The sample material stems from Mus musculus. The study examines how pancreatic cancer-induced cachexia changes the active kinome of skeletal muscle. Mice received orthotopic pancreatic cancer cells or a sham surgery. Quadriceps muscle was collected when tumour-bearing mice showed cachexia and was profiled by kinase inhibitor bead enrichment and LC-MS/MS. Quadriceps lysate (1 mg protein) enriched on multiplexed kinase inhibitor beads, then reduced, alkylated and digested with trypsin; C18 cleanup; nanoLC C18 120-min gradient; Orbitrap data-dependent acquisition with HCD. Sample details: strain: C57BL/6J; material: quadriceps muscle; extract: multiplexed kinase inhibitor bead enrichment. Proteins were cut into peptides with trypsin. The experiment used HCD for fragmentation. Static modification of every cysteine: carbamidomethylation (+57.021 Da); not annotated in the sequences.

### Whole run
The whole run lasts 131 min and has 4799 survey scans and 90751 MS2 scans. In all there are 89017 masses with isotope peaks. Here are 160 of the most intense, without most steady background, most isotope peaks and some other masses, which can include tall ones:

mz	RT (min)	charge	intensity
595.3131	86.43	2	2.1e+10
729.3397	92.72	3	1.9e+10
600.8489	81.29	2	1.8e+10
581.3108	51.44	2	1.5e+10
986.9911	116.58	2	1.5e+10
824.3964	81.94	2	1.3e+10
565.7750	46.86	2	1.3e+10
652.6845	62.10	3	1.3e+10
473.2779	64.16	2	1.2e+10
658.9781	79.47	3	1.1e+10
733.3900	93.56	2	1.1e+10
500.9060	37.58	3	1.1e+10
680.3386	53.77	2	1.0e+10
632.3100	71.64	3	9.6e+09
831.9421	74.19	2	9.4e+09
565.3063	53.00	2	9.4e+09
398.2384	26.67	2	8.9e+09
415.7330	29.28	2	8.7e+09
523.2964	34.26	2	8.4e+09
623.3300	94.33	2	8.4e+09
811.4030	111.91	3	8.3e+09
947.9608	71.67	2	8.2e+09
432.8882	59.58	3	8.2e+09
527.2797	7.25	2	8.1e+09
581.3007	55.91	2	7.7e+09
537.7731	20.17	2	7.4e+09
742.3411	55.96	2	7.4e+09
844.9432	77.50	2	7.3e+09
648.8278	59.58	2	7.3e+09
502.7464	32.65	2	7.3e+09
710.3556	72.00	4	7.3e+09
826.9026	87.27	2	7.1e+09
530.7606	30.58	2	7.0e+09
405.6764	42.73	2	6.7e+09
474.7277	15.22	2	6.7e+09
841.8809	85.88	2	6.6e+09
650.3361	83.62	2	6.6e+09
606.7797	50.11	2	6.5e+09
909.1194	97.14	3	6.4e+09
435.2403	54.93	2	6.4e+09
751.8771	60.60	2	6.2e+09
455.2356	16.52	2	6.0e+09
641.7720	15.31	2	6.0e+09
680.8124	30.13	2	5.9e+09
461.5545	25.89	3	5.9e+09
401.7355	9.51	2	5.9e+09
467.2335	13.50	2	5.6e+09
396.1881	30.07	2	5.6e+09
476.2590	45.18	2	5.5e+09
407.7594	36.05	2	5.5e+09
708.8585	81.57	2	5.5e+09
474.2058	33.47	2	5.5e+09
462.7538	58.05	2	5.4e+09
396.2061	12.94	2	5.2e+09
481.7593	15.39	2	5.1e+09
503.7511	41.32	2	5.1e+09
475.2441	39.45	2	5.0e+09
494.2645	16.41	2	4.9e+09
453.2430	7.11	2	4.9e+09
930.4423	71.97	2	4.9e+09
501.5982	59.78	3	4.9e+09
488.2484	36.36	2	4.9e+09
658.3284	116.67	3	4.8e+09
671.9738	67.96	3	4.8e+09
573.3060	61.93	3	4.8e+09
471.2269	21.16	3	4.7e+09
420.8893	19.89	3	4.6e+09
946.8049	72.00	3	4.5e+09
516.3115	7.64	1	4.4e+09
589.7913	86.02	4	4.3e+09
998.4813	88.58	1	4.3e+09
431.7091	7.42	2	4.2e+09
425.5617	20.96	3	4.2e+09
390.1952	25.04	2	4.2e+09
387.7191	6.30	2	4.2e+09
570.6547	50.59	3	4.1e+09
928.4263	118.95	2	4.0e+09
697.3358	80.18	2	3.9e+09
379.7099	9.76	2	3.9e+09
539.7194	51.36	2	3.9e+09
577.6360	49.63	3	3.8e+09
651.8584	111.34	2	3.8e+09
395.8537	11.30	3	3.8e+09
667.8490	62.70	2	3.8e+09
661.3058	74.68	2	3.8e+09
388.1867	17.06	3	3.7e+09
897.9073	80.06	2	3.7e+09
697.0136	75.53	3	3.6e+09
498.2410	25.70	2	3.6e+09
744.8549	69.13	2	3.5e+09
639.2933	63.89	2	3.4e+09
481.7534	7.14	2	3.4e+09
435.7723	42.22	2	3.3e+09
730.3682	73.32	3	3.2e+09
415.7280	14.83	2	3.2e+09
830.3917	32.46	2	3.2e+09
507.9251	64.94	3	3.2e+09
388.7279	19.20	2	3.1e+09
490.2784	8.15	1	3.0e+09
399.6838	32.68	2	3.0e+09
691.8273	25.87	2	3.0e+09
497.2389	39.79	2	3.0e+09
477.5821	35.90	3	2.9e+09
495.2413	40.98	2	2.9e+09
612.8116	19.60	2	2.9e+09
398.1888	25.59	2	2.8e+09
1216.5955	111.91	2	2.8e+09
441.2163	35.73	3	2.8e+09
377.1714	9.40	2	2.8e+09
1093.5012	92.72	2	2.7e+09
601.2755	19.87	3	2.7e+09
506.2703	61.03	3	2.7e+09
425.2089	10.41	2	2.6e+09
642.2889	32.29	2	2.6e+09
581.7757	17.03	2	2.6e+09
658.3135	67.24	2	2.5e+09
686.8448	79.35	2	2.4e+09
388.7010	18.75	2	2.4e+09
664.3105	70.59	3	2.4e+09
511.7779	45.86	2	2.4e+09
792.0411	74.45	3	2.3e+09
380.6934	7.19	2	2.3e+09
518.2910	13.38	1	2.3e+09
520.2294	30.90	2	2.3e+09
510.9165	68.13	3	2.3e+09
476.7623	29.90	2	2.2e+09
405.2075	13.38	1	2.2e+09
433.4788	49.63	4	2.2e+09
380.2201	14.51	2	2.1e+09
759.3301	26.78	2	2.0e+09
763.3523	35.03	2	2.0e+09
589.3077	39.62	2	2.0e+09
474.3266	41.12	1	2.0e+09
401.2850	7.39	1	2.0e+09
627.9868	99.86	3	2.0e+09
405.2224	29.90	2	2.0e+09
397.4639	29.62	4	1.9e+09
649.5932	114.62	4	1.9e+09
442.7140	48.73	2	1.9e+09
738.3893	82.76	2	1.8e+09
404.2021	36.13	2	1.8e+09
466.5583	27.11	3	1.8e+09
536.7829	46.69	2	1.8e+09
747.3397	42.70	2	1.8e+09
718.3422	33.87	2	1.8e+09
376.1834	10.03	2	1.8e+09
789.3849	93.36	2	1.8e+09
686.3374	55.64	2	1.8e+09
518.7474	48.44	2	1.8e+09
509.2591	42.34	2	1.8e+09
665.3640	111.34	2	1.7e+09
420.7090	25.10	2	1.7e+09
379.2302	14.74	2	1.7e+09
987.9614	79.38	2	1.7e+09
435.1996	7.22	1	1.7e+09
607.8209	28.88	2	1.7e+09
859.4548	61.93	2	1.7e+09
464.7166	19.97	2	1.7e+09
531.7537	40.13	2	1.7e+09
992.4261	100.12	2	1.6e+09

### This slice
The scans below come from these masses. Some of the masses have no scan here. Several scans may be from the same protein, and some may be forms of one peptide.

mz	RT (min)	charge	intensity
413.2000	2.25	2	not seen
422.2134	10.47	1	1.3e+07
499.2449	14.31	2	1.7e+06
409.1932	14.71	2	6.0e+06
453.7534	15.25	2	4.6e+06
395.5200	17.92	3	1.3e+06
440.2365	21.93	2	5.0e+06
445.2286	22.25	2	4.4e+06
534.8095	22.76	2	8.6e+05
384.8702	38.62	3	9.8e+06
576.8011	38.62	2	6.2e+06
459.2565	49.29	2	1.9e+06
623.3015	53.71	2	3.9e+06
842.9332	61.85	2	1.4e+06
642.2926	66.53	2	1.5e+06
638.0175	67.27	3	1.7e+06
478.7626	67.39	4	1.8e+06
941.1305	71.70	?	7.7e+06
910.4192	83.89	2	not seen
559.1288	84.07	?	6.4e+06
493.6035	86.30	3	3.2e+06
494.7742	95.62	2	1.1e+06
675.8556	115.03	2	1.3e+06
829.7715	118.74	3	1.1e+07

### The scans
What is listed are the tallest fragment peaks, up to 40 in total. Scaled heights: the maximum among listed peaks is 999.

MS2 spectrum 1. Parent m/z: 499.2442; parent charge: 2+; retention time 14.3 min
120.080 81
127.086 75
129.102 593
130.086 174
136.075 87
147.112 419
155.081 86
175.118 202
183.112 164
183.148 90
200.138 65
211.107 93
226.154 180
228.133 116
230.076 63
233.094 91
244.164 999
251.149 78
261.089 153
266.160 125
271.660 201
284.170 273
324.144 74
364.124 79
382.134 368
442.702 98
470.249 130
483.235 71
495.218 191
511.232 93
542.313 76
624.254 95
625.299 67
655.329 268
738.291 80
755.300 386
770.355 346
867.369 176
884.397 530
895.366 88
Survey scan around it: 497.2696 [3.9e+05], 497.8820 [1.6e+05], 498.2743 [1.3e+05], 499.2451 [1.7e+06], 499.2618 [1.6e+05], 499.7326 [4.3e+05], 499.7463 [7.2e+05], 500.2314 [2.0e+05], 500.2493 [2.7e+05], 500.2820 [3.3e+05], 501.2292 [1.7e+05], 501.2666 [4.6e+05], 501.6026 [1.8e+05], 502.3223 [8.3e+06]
Candidate: INDGQWHK
Match probability: 99%
Peak identities:
- y1-H2O, 129.102
- y1-NH3, 130.086
- y1, 147.112
- a2, 200.138
- b2-NH3, 211.107
- b2, 228.133
- y2-H2O, 266.160
- y2, 284.170
- y7^2, 442.702
- y3, 470.249
- y5, 655.329
- y6, 770.355
- y7-NH3, 867.369
- y7, 884.397

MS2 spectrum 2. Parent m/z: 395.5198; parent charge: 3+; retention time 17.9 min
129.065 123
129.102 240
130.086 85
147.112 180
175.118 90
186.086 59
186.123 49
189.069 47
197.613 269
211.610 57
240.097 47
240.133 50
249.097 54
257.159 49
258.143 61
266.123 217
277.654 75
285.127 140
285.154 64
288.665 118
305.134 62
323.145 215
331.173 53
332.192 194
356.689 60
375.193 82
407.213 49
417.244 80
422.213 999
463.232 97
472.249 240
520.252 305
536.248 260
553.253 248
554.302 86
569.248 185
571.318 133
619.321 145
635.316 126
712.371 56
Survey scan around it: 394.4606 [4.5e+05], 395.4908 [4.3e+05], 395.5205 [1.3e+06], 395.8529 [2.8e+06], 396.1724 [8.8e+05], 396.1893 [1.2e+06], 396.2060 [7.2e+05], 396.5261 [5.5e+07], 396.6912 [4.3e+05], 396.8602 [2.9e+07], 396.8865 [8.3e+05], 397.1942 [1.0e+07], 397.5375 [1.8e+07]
Candidate: VNVEGVHCDR
Match probability: 60%
Peak identities:
- y1, 175.118
- a2, 186.123

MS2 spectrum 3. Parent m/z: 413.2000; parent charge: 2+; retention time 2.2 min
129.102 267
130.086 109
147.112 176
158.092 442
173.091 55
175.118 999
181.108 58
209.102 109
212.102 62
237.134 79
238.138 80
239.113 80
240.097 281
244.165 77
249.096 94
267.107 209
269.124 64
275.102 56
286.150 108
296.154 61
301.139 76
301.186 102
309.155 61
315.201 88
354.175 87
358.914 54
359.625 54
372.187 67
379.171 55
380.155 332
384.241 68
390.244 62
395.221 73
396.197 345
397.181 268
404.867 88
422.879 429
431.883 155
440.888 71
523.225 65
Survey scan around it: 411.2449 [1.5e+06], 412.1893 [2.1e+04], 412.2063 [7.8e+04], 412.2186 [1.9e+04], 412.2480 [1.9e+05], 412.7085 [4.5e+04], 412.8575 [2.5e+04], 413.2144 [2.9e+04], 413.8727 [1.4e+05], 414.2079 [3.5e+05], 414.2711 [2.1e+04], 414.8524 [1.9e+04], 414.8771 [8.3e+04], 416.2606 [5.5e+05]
Candidate: none found

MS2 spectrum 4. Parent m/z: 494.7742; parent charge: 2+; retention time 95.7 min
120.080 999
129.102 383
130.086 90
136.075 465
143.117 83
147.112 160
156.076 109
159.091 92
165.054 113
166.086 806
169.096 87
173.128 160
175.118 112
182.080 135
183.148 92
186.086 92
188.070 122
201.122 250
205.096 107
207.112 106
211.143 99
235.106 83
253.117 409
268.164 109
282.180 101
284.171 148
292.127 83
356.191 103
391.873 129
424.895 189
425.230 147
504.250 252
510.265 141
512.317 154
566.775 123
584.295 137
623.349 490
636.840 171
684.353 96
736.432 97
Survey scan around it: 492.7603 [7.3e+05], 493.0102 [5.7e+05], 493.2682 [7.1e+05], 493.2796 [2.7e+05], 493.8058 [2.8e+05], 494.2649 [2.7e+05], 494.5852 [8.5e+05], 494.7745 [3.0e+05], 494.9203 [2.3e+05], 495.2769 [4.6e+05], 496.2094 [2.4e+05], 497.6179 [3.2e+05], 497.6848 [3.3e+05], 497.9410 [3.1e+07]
Candidate: LPAVGGQLSF
Match probability: 99%
Peak identities:
- immonium F, 120.080
- y1, 166.086
- int(PA), 169.096
- int(LS-CO), 173.128
- a2, 183.148
- int(GQ), 186.086
- int(LS), 201.122
- b2, 211.143
- y2-H2O, 235.106
- y2, 253.117
- int(PAV), 268.164
- b3, 282.180
- int(GGQL), 356.191
- int(PAVGGQ), 510.265
- b7, 623.349
- b8, 736.432

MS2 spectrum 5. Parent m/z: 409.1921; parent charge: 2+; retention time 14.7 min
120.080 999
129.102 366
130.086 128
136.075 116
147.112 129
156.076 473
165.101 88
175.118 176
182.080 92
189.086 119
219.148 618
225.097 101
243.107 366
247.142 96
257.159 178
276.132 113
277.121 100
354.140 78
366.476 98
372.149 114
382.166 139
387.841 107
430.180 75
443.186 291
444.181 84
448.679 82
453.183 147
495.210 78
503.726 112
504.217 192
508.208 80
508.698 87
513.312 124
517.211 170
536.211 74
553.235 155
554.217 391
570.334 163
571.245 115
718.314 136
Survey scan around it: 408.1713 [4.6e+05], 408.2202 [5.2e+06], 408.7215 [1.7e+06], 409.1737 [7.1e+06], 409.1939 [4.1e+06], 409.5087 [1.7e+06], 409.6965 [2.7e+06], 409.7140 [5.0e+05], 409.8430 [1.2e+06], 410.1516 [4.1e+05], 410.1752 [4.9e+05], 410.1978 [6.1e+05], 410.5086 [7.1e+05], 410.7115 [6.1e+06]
Candidate: VFQAESH
Match probability: 99%
Peak identities:
- immonium F, 120.080
- y1, 156.076
- a2, 219.148
- y2-H2O, 225.097
- y2, 243.107
- b2, 247.142
- int(FQ), 276.132
- y5-H2O^2, 277.121
- y3-H2O, 354.140
- y3, 372.149
- y4, 443.186
- y5-H2O, 553.235
- y5-NH3, 554.217
- y5, 571.245
- y6, 718.314

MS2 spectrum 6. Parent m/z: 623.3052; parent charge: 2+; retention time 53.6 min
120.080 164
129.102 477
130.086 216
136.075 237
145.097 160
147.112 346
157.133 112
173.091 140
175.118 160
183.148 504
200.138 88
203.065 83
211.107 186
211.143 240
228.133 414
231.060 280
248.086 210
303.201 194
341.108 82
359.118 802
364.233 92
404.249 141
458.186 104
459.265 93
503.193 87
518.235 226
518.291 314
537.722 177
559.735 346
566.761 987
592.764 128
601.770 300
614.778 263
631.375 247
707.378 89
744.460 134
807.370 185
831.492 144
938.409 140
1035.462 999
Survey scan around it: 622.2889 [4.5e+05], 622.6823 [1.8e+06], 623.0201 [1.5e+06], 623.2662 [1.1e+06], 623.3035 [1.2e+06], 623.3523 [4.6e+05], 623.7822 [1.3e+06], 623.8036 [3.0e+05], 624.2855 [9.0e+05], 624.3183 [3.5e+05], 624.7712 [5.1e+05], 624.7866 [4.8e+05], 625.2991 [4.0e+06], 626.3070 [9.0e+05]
Candidate: LPPMSEELSDK
Match probability: 99%
Peak identities:
- y1-H2O, 129.102
- y1-NH3, 130.086
- y1, 147.112
- a2, 183.148
- b2, 211.143
- y9^2, 518.235
- y10^2, 566.761
- y7, 807.370
- y8, 938.409
- y9, 1035.462

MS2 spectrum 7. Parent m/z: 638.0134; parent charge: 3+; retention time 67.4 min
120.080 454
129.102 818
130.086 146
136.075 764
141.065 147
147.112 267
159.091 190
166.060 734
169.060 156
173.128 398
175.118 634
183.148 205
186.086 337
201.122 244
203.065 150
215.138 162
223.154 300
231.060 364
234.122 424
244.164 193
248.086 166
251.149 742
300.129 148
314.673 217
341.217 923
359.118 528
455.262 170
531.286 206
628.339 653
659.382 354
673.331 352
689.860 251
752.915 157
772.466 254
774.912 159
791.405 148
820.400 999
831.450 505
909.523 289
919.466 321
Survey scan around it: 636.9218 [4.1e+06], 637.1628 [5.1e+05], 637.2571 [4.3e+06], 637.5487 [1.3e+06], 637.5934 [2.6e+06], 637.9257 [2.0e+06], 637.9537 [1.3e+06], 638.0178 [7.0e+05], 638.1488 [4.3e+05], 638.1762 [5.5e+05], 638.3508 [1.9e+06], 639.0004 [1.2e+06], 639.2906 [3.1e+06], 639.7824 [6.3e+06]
Candidate: IHPLENGEIHISLINGR
Match probability: 90%
Peak identities:
- y1, 175.118
- a2, 223.154
- b2, 251.149
- int(LIN), 341.217
- y8^2, 455.262
- y6, 659.382
- y7, 772.466
- y15^2, 831.450
- y8, 909.523

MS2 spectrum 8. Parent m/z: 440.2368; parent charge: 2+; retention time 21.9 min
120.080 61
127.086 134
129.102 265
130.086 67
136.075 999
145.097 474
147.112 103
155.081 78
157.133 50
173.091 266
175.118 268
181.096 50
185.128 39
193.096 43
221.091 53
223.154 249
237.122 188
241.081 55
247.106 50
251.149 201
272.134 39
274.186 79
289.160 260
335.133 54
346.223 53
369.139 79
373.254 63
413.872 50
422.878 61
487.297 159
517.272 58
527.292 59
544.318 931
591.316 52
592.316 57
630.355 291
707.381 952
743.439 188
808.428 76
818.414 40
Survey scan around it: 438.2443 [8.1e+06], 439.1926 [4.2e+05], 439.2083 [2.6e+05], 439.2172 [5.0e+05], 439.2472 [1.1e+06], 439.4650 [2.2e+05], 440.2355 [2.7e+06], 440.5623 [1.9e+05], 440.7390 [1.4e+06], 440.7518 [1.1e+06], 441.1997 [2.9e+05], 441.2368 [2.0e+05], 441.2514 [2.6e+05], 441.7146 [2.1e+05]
Candidate: ATYGNVVR
Match probability: 99%
Peak identities:
- immonium Y, 136.075
- a2, 145.097
- b2-H2O, 155.081
- b2, 173.091
- y1, 175.118
- int(YG-CO), 193.096
- int(YG), 221.091
- y2, 274.186
- int(YGN), 335.133
- y3, 373.254
- y4, 487.297
- y5-NH3, 527.292
- y5, 544.318
- y6, 707.381
- y7, 808.428

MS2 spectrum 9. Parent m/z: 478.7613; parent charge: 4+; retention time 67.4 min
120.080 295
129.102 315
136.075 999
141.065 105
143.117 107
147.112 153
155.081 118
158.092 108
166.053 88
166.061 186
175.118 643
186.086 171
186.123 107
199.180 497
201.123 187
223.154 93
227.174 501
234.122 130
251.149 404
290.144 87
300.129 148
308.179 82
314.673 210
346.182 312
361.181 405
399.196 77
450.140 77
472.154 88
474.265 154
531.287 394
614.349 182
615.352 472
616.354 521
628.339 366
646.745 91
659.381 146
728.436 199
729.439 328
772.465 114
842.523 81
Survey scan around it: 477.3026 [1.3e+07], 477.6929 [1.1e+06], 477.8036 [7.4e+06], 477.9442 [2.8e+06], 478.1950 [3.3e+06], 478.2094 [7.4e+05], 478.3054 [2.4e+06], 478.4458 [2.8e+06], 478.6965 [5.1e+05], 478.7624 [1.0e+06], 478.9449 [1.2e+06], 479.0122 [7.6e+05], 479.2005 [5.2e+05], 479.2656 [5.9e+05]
Same neutral mass as scan 7, in a different charge state and at about the same time. The peaks in common include scan 7's b2, y1, y6 and y7.
Candidate: IHPLENGEIHISLINGR
Match probability: 85%
Peak identities:
- y1-NH3, 158.092
- y1, 175.118
- a2, 223.154
- b2, 251.149
- y3, 346.182
- parent-H2O^4, 474.265
- y6, 659.381
- y7, 772.465

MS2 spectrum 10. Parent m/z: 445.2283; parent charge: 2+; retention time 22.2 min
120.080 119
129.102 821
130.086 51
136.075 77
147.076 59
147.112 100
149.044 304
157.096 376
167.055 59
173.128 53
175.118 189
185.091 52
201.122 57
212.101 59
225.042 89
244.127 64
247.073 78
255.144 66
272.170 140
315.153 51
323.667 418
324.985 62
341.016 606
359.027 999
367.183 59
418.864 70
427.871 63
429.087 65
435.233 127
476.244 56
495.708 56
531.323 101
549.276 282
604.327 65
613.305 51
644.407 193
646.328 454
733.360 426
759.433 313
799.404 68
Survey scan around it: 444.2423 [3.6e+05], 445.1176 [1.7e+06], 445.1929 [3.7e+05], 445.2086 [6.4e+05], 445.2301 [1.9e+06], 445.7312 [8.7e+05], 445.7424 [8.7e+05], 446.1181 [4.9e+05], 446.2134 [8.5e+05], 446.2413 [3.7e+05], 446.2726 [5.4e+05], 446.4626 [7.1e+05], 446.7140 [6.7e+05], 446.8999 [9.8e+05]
Candidate: GVSPNYPR
Match probability: 99%
Peak identities:
- a2, 129.102
- immonium Y, 136.075
- b2, 157.096
- y1, 175.118
- int(SP), 185.091
- int(PN), 212.101
- b3, 244.127
- y2-NH3, 255.144
- y2, 272.170
- y5-NH3^2, 315.153
- y5^2, 323.667
- y6^2, 367.183
- y3, 435.233
- y4, 549.276
- y5, 646.328
- y6, 733.360

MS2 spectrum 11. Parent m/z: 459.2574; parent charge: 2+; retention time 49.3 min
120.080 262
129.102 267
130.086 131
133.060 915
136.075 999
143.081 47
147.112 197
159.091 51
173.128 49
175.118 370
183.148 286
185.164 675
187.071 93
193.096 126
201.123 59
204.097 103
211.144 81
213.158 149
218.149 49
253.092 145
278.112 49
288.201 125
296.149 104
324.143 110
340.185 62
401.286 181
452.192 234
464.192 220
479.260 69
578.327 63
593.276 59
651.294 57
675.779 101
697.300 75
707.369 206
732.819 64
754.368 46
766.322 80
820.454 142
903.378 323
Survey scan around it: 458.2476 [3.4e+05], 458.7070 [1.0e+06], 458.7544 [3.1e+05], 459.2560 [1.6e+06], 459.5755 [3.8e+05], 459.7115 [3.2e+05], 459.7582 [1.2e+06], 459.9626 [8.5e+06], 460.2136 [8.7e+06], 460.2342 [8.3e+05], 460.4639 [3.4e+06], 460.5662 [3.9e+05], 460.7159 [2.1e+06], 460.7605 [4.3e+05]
Candidate: PLEVNFAK
Match probability: 99%
Peak identities:
- immonium F, 120.080
- y1-H2O, 129.102
- y1-NH3, 130.086
- y1, 147.112
- a2, 183.148
- y2-NH3, 201.123
- b2, 211.144
- y2, 218.149
- b3, 340.185
- y4, 479.260
- y5, 578.327
- y6, 707.369
- b7-NH3, 754.368
- y7, 820.454

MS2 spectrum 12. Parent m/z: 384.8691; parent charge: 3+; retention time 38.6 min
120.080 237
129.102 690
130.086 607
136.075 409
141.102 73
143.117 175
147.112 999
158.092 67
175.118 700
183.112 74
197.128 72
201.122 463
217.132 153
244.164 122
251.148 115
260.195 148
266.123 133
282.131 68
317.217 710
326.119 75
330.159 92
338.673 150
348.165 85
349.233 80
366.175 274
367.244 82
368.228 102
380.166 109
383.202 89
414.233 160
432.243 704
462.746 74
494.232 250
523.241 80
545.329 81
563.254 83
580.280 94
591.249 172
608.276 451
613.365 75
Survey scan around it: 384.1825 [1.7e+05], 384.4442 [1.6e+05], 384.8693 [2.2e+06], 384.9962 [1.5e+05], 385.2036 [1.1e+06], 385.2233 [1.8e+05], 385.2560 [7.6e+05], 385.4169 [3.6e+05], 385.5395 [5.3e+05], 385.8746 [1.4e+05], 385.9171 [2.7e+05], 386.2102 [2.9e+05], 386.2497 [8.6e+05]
Candidate: DLHQNLDGLK
Match probability: 99%
Peak identities:
- y1-H2O, 129.102
- y1-NH3, 130.086
- y1, 147.112
- a2, 201.122
- int(LH), 251.148
- y2, 260.195
- int(HQ), 266.123
- y3, 317.217
- b3-H2O, 348.165
- b3, 366.175
- int(HQN), 380.166
- y4-H2O, 414.233
- y4, 432.243
- y8^2, 462.746
- b4, 494.232
- y5, 545.329
- a5, 580.280
- b5-NH3, 591.249
- b5, 608.276

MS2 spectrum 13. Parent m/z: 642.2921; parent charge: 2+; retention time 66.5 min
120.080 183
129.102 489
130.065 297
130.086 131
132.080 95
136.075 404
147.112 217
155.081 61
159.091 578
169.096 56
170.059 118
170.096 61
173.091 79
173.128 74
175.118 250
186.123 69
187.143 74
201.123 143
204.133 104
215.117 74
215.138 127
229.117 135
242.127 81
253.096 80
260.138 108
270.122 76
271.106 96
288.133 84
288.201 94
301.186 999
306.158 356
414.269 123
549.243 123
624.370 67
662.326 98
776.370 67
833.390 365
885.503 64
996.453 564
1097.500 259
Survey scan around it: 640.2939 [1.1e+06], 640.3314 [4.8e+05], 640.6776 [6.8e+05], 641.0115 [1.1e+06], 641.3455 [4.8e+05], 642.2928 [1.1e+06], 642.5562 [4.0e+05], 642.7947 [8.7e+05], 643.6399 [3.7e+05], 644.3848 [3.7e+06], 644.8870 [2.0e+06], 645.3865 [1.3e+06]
Candidate: WTYGNIQDMR
Match probability: 99%
Peak identities:
- immonium Y, 136.075
- immonium W, 159.091
- y1, 175.118
- a2, 260.138
- b2-H2O, 270.122
- b2, 288.133
- y2, 306.158
- y4, 549.243
- y5, 662.326
- y6, 776.370
- y7, 833.390
- y8, 996.453
- y9, 1097.500

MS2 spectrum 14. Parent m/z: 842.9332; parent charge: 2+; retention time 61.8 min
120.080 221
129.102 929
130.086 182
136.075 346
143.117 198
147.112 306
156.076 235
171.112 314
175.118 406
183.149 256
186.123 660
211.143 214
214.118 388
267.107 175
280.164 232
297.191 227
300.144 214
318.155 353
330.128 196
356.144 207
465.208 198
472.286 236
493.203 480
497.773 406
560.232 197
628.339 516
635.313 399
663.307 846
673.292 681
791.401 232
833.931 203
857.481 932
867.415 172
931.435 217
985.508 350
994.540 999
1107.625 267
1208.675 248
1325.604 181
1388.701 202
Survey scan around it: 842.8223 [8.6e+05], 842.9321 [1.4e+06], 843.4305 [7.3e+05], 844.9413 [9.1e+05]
Candidate: EEAFTIHGTNLPVTR
Match probability: 99%
Peak identities:
- immonium F, 120.080
- y1, 175.118
- b3, 330.128
- y4, 472.286
- y9^2, 497.773
- b5-H2O, 560.232
- parent-H2O^2, 833.931
- y8, 857.481
- y9, 994.540
- y10, 1107.625
- y11, 1208.675

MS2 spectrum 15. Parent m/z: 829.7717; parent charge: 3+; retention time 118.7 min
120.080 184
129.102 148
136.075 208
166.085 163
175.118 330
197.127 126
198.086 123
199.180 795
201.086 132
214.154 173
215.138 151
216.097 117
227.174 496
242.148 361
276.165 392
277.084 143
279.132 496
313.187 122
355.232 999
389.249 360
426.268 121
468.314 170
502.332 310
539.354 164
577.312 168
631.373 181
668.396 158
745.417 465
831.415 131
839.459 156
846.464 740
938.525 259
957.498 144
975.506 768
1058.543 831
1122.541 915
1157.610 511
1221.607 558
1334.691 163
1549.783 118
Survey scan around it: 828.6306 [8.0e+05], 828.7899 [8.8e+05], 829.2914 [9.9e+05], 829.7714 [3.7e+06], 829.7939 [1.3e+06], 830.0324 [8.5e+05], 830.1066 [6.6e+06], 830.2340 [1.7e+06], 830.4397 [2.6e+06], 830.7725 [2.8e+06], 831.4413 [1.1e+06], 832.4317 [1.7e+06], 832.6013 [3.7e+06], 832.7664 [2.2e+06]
Candidate: LIQLAEGNVNTLVM[+15.9949]ETNELLTR
Match probability: 99%
Peak identities:
- y1, 175.118
- int(TL-H2O), 197.127
- int(NT-H2O), 198.086
- a2, 199.180
- int(AE), 201.086
- int(IQ-CO), 214.154
- int(TL), 215.138
- int(NT), 216.097
- b2, 227.174
- int(IQ), 242.148
- y2, 276.165
- int(M[+15.9949]E), 277.084
- int(QLA), 313.187
- b3, 355.232
- y3, 389.249
- int(IQLA), 426.268
- b4, 468.314
- y4, 502.332
- b5, 539.354
- y5, 631.373
- b6, 668.396
- y6, 745.417
- b8, 839.459
- y7, 846.464
- b9, 938.525
- y8-H2O, 957.498
- y8, 975.506
- y9-CH4SO, 1058.543
- y9, 1122.541
- y10-CH4SO, 1157.610
- y10, 1221.607
- y11, 1334.691
- y13, 1549.783

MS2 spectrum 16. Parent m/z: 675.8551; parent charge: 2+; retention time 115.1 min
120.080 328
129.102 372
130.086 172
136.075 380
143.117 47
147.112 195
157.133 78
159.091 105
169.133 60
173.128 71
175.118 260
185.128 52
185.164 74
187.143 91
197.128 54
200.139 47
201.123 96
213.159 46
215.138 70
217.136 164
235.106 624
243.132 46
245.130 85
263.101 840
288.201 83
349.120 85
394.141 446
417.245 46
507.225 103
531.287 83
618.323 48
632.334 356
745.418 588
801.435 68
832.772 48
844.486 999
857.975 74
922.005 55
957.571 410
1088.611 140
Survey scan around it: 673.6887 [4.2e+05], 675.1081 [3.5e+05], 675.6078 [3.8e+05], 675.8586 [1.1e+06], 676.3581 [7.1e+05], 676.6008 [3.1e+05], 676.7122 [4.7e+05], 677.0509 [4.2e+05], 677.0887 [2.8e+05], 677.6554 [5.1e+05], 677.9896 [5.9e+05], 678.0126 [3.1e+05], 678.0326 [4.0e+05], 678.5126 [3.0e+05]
Candidate: DFMIVLTNLER
Match probability: 99%
Peak identities:
- immonium F, 120.080
- y1, 175.118
- int(IV-CO), 185.164
- int(LT-CO), 187.143
- int(LT-H2O), 197.128
- int(IV), 213.159
- int(LT), 215.138
- int(MI-CO), 217.136
- a2, 235.106
- int(LE), 243.132
- int(MI), 245.130
- b2, 263.101
- b3, 394.141
- y3, 417.245
- b4, 507.225
- y4, 531.287
- y5, 632.334
- y6, 745.418
- y7, 844.486
- y8, 957.571
- y9, 1088.611

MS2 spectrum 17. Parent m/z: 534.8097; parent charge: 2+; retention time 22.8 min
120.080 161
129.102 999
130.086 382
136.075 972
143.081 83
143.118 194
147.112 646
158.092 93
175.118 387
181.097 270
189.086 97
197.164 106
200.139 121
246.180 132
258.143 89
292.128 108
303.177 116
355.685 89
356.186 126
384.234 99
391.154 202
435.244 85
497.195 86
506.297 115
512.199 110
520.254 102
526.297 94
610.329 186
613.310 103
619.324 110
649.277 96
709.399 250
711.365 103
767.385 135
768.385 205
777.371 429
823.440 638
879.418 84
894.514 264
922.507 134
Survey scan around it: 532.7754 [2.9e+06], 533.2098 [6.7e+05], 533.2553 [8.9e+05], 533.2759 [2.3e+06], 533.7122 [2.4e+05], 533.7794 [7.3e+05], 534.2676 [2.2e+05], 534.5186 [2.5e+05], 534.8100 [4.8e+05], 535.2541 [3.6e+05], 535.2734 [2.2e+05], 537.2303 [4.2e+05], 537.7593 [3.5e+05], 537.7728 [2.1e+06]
Candidate: NLRPEVNVK
Match probability: 99%
Peak identities:
- y1-H2O, 129.102
- y1-NH3, 130.086
- y1, 147.112
- a2, 200.139
- y2, 246.180
- b3, 384.234
- parent-NH3^2, 526.297
- b5, 610.329
- b6, 709.399
- b7, 823.440
- a8, 894.514
- b8, 922.507

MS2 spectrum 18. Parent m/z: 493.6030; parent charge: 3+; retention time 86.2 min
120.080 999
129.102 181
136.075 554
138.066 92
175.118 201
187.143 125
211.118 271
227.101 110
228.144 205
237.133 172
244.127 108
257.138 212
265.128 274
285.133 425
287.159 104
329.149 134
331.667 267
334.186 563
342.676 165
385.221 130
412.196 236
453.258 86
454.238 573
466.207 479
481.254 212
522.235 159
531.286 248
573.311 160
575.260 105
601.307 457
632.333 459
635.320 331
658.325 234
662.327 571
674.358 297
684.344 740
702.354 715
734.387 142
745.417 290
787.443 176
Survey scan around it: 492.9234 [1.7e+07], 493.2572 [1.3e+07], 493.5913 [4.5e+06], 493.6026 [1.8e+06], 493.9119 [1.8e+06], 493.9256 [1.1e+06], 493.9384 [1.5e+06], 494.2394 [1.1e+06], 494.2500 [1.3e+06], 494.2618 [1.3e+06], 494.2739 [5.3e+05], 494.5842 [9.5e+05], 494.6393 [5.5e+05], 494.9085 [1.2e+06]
Compared with scan 16, the neutral mass is about 128.09 Da heavier. The peaks in common include scan 16's y1, y4, y5 and y6. Shifted by that mass: that scan's b3 to 522.235 (b4 here), b4 to 635.320 (b5 here).
Candidate: KDFMIVLTNLER
Match probability: 99%
Peak identities:
- immonium F, 120.080
- y1, 175.118
- b2-NH3, 227.101
- b2, 244.127
- y4-H2O^2, 257.138
- b4, 522.235
- y4, 531.286
- y5, 632.333
- b5, 635.320
- b6, 734.387
- y6, 745.417

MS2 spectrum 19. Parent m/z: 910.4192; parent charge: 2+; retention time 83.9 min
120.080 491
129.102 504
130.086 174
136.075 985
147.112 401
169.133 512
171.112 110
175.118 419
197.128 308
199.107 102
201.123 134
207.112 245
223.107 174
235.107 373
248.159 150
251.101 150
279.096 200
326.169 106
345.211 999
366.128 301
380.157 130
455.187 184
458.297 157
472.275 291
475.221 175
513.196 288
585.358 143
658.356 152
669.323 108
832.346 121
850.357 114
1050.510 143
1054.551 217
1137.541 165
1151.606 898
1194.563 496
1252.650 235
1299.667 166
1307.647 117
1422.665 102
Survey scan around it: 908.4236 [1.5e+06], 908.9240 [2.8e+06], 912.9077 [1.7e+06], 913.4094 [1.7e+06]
Candidate: FSYDLGSGDTSTMIPTK
Match probability: 99%
Peak identities:
- immonium F, 120.080
- y1-H2O, 129.102
- y1-NH3, 130.086
- immonium Y, 136.075
- y1, 147.112
- int(LG), 171.112
- int(PT), 199.107
- a2, 207.112
- int(SY-CO), 223.107
- b2, 235.107
- y2, 248.159
- int(SY), 251.101
- int(YD), 279.096
- y3, 345.211
- int(SYD), 366.128
- b3-H2O, 380.157
- y4, 458.297
- b4, 513.196
- y10, 1050.510
- y11, 1137.541
- y12, 1194.563
- y13, 1307.647
- y14, 1422.665

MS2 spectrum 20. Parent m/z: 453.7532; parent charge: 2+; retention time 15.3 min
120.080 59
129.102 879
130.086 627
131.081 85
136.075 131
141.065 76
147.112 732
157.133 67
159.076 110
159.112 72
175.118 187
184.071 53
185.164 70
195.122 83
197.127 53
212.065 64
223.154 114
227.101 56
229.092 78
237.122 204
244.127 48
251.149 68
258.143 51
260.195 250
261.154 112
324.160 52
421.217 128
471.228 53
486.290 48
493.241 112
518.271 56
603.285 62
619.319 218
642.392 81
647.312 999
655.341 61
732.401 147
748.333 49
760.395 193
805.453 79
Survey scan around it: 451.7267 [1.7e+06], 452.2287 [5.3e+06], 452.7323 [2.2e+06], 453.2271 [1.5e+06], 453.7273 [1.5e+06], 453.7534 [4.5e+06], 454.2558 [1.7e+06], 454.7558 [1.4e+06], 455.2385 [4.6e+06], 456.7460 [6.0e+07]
Candidate: TYRPEIK
Match probability: 99%
Peak identities:
- y1-H2O, 129.102
- y1-NH3, 130.086
- immonium Y, 136.075
- y1, 147.112
- int(PE), 227.101
- a2, 237.122
- y2, 260.195
- b5^2, 324.160
- b3, 421.217
- y4, 486.290
- b4, 518.271
- a5, 619.319
- y5, 642.392
- b5, 647.312
- a6, 732.401
- b6, 760.395
- y6, 805.453

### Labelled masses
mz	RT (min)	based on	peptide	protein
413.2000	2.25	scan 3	not assigned	-
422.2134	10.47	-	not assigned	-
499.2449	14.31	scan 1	INDGQWHK	Lama2
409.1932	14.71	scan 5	VFQAESH	Lama2
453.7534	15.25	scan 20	TYRPEIK	Lama2
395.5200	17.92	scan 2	VNVEGVHCDR (uncertain)	Lama2, if the peptide is right
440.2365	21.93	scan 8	ATYGNVVR	Lama2
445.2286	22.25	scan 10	GVSPNYPR	Lama2
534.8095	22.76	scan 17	NLRPEVNVK	a variant or close relative of Lama2
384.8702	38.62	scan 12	DLHQNLDGLK	Lama2
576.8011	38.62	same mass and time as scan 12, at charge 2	DLHQNLDGLK	Lama2
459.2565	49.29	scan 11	PLEVNFAK	Lama2
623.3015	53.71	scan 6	LPPMSEELSDK	Lama2
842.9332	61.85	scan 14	EEAFTIHGTNLPVTR	Lama2
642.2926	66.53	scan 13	WTYGNIQDMR	Lama2
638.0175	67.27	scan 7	IHPLENGEIHISLINGR	Lama2
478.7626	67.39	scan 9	IHPLENGEIHISLINGR	Lama2
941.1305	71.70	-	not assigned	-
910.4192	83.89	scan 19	FSYDLGSGDTSTMIPTK	Lama2
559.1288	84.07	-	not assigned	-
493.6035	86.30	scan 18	KDFMIVLTNLER	Lama2
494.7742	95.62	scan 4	LPAVGGQLSF	Lama2
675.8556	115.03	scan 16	DFMIVLTNLER	Lama2
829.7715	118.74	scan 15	LIQLAEGNVNTLVM[+15.9949]ETNELLTR	Lama2

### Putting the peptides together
- Scans 1, 4, 5, 6, 7, 8, 9, 10, 11, 12, 13, 14, 15, 16, 17, 18, 19 and 20: 17 peptides of Laminin subunit alpha-2 (Lama2, Q60675) or of its close relatives. Scan 2 may belong here too.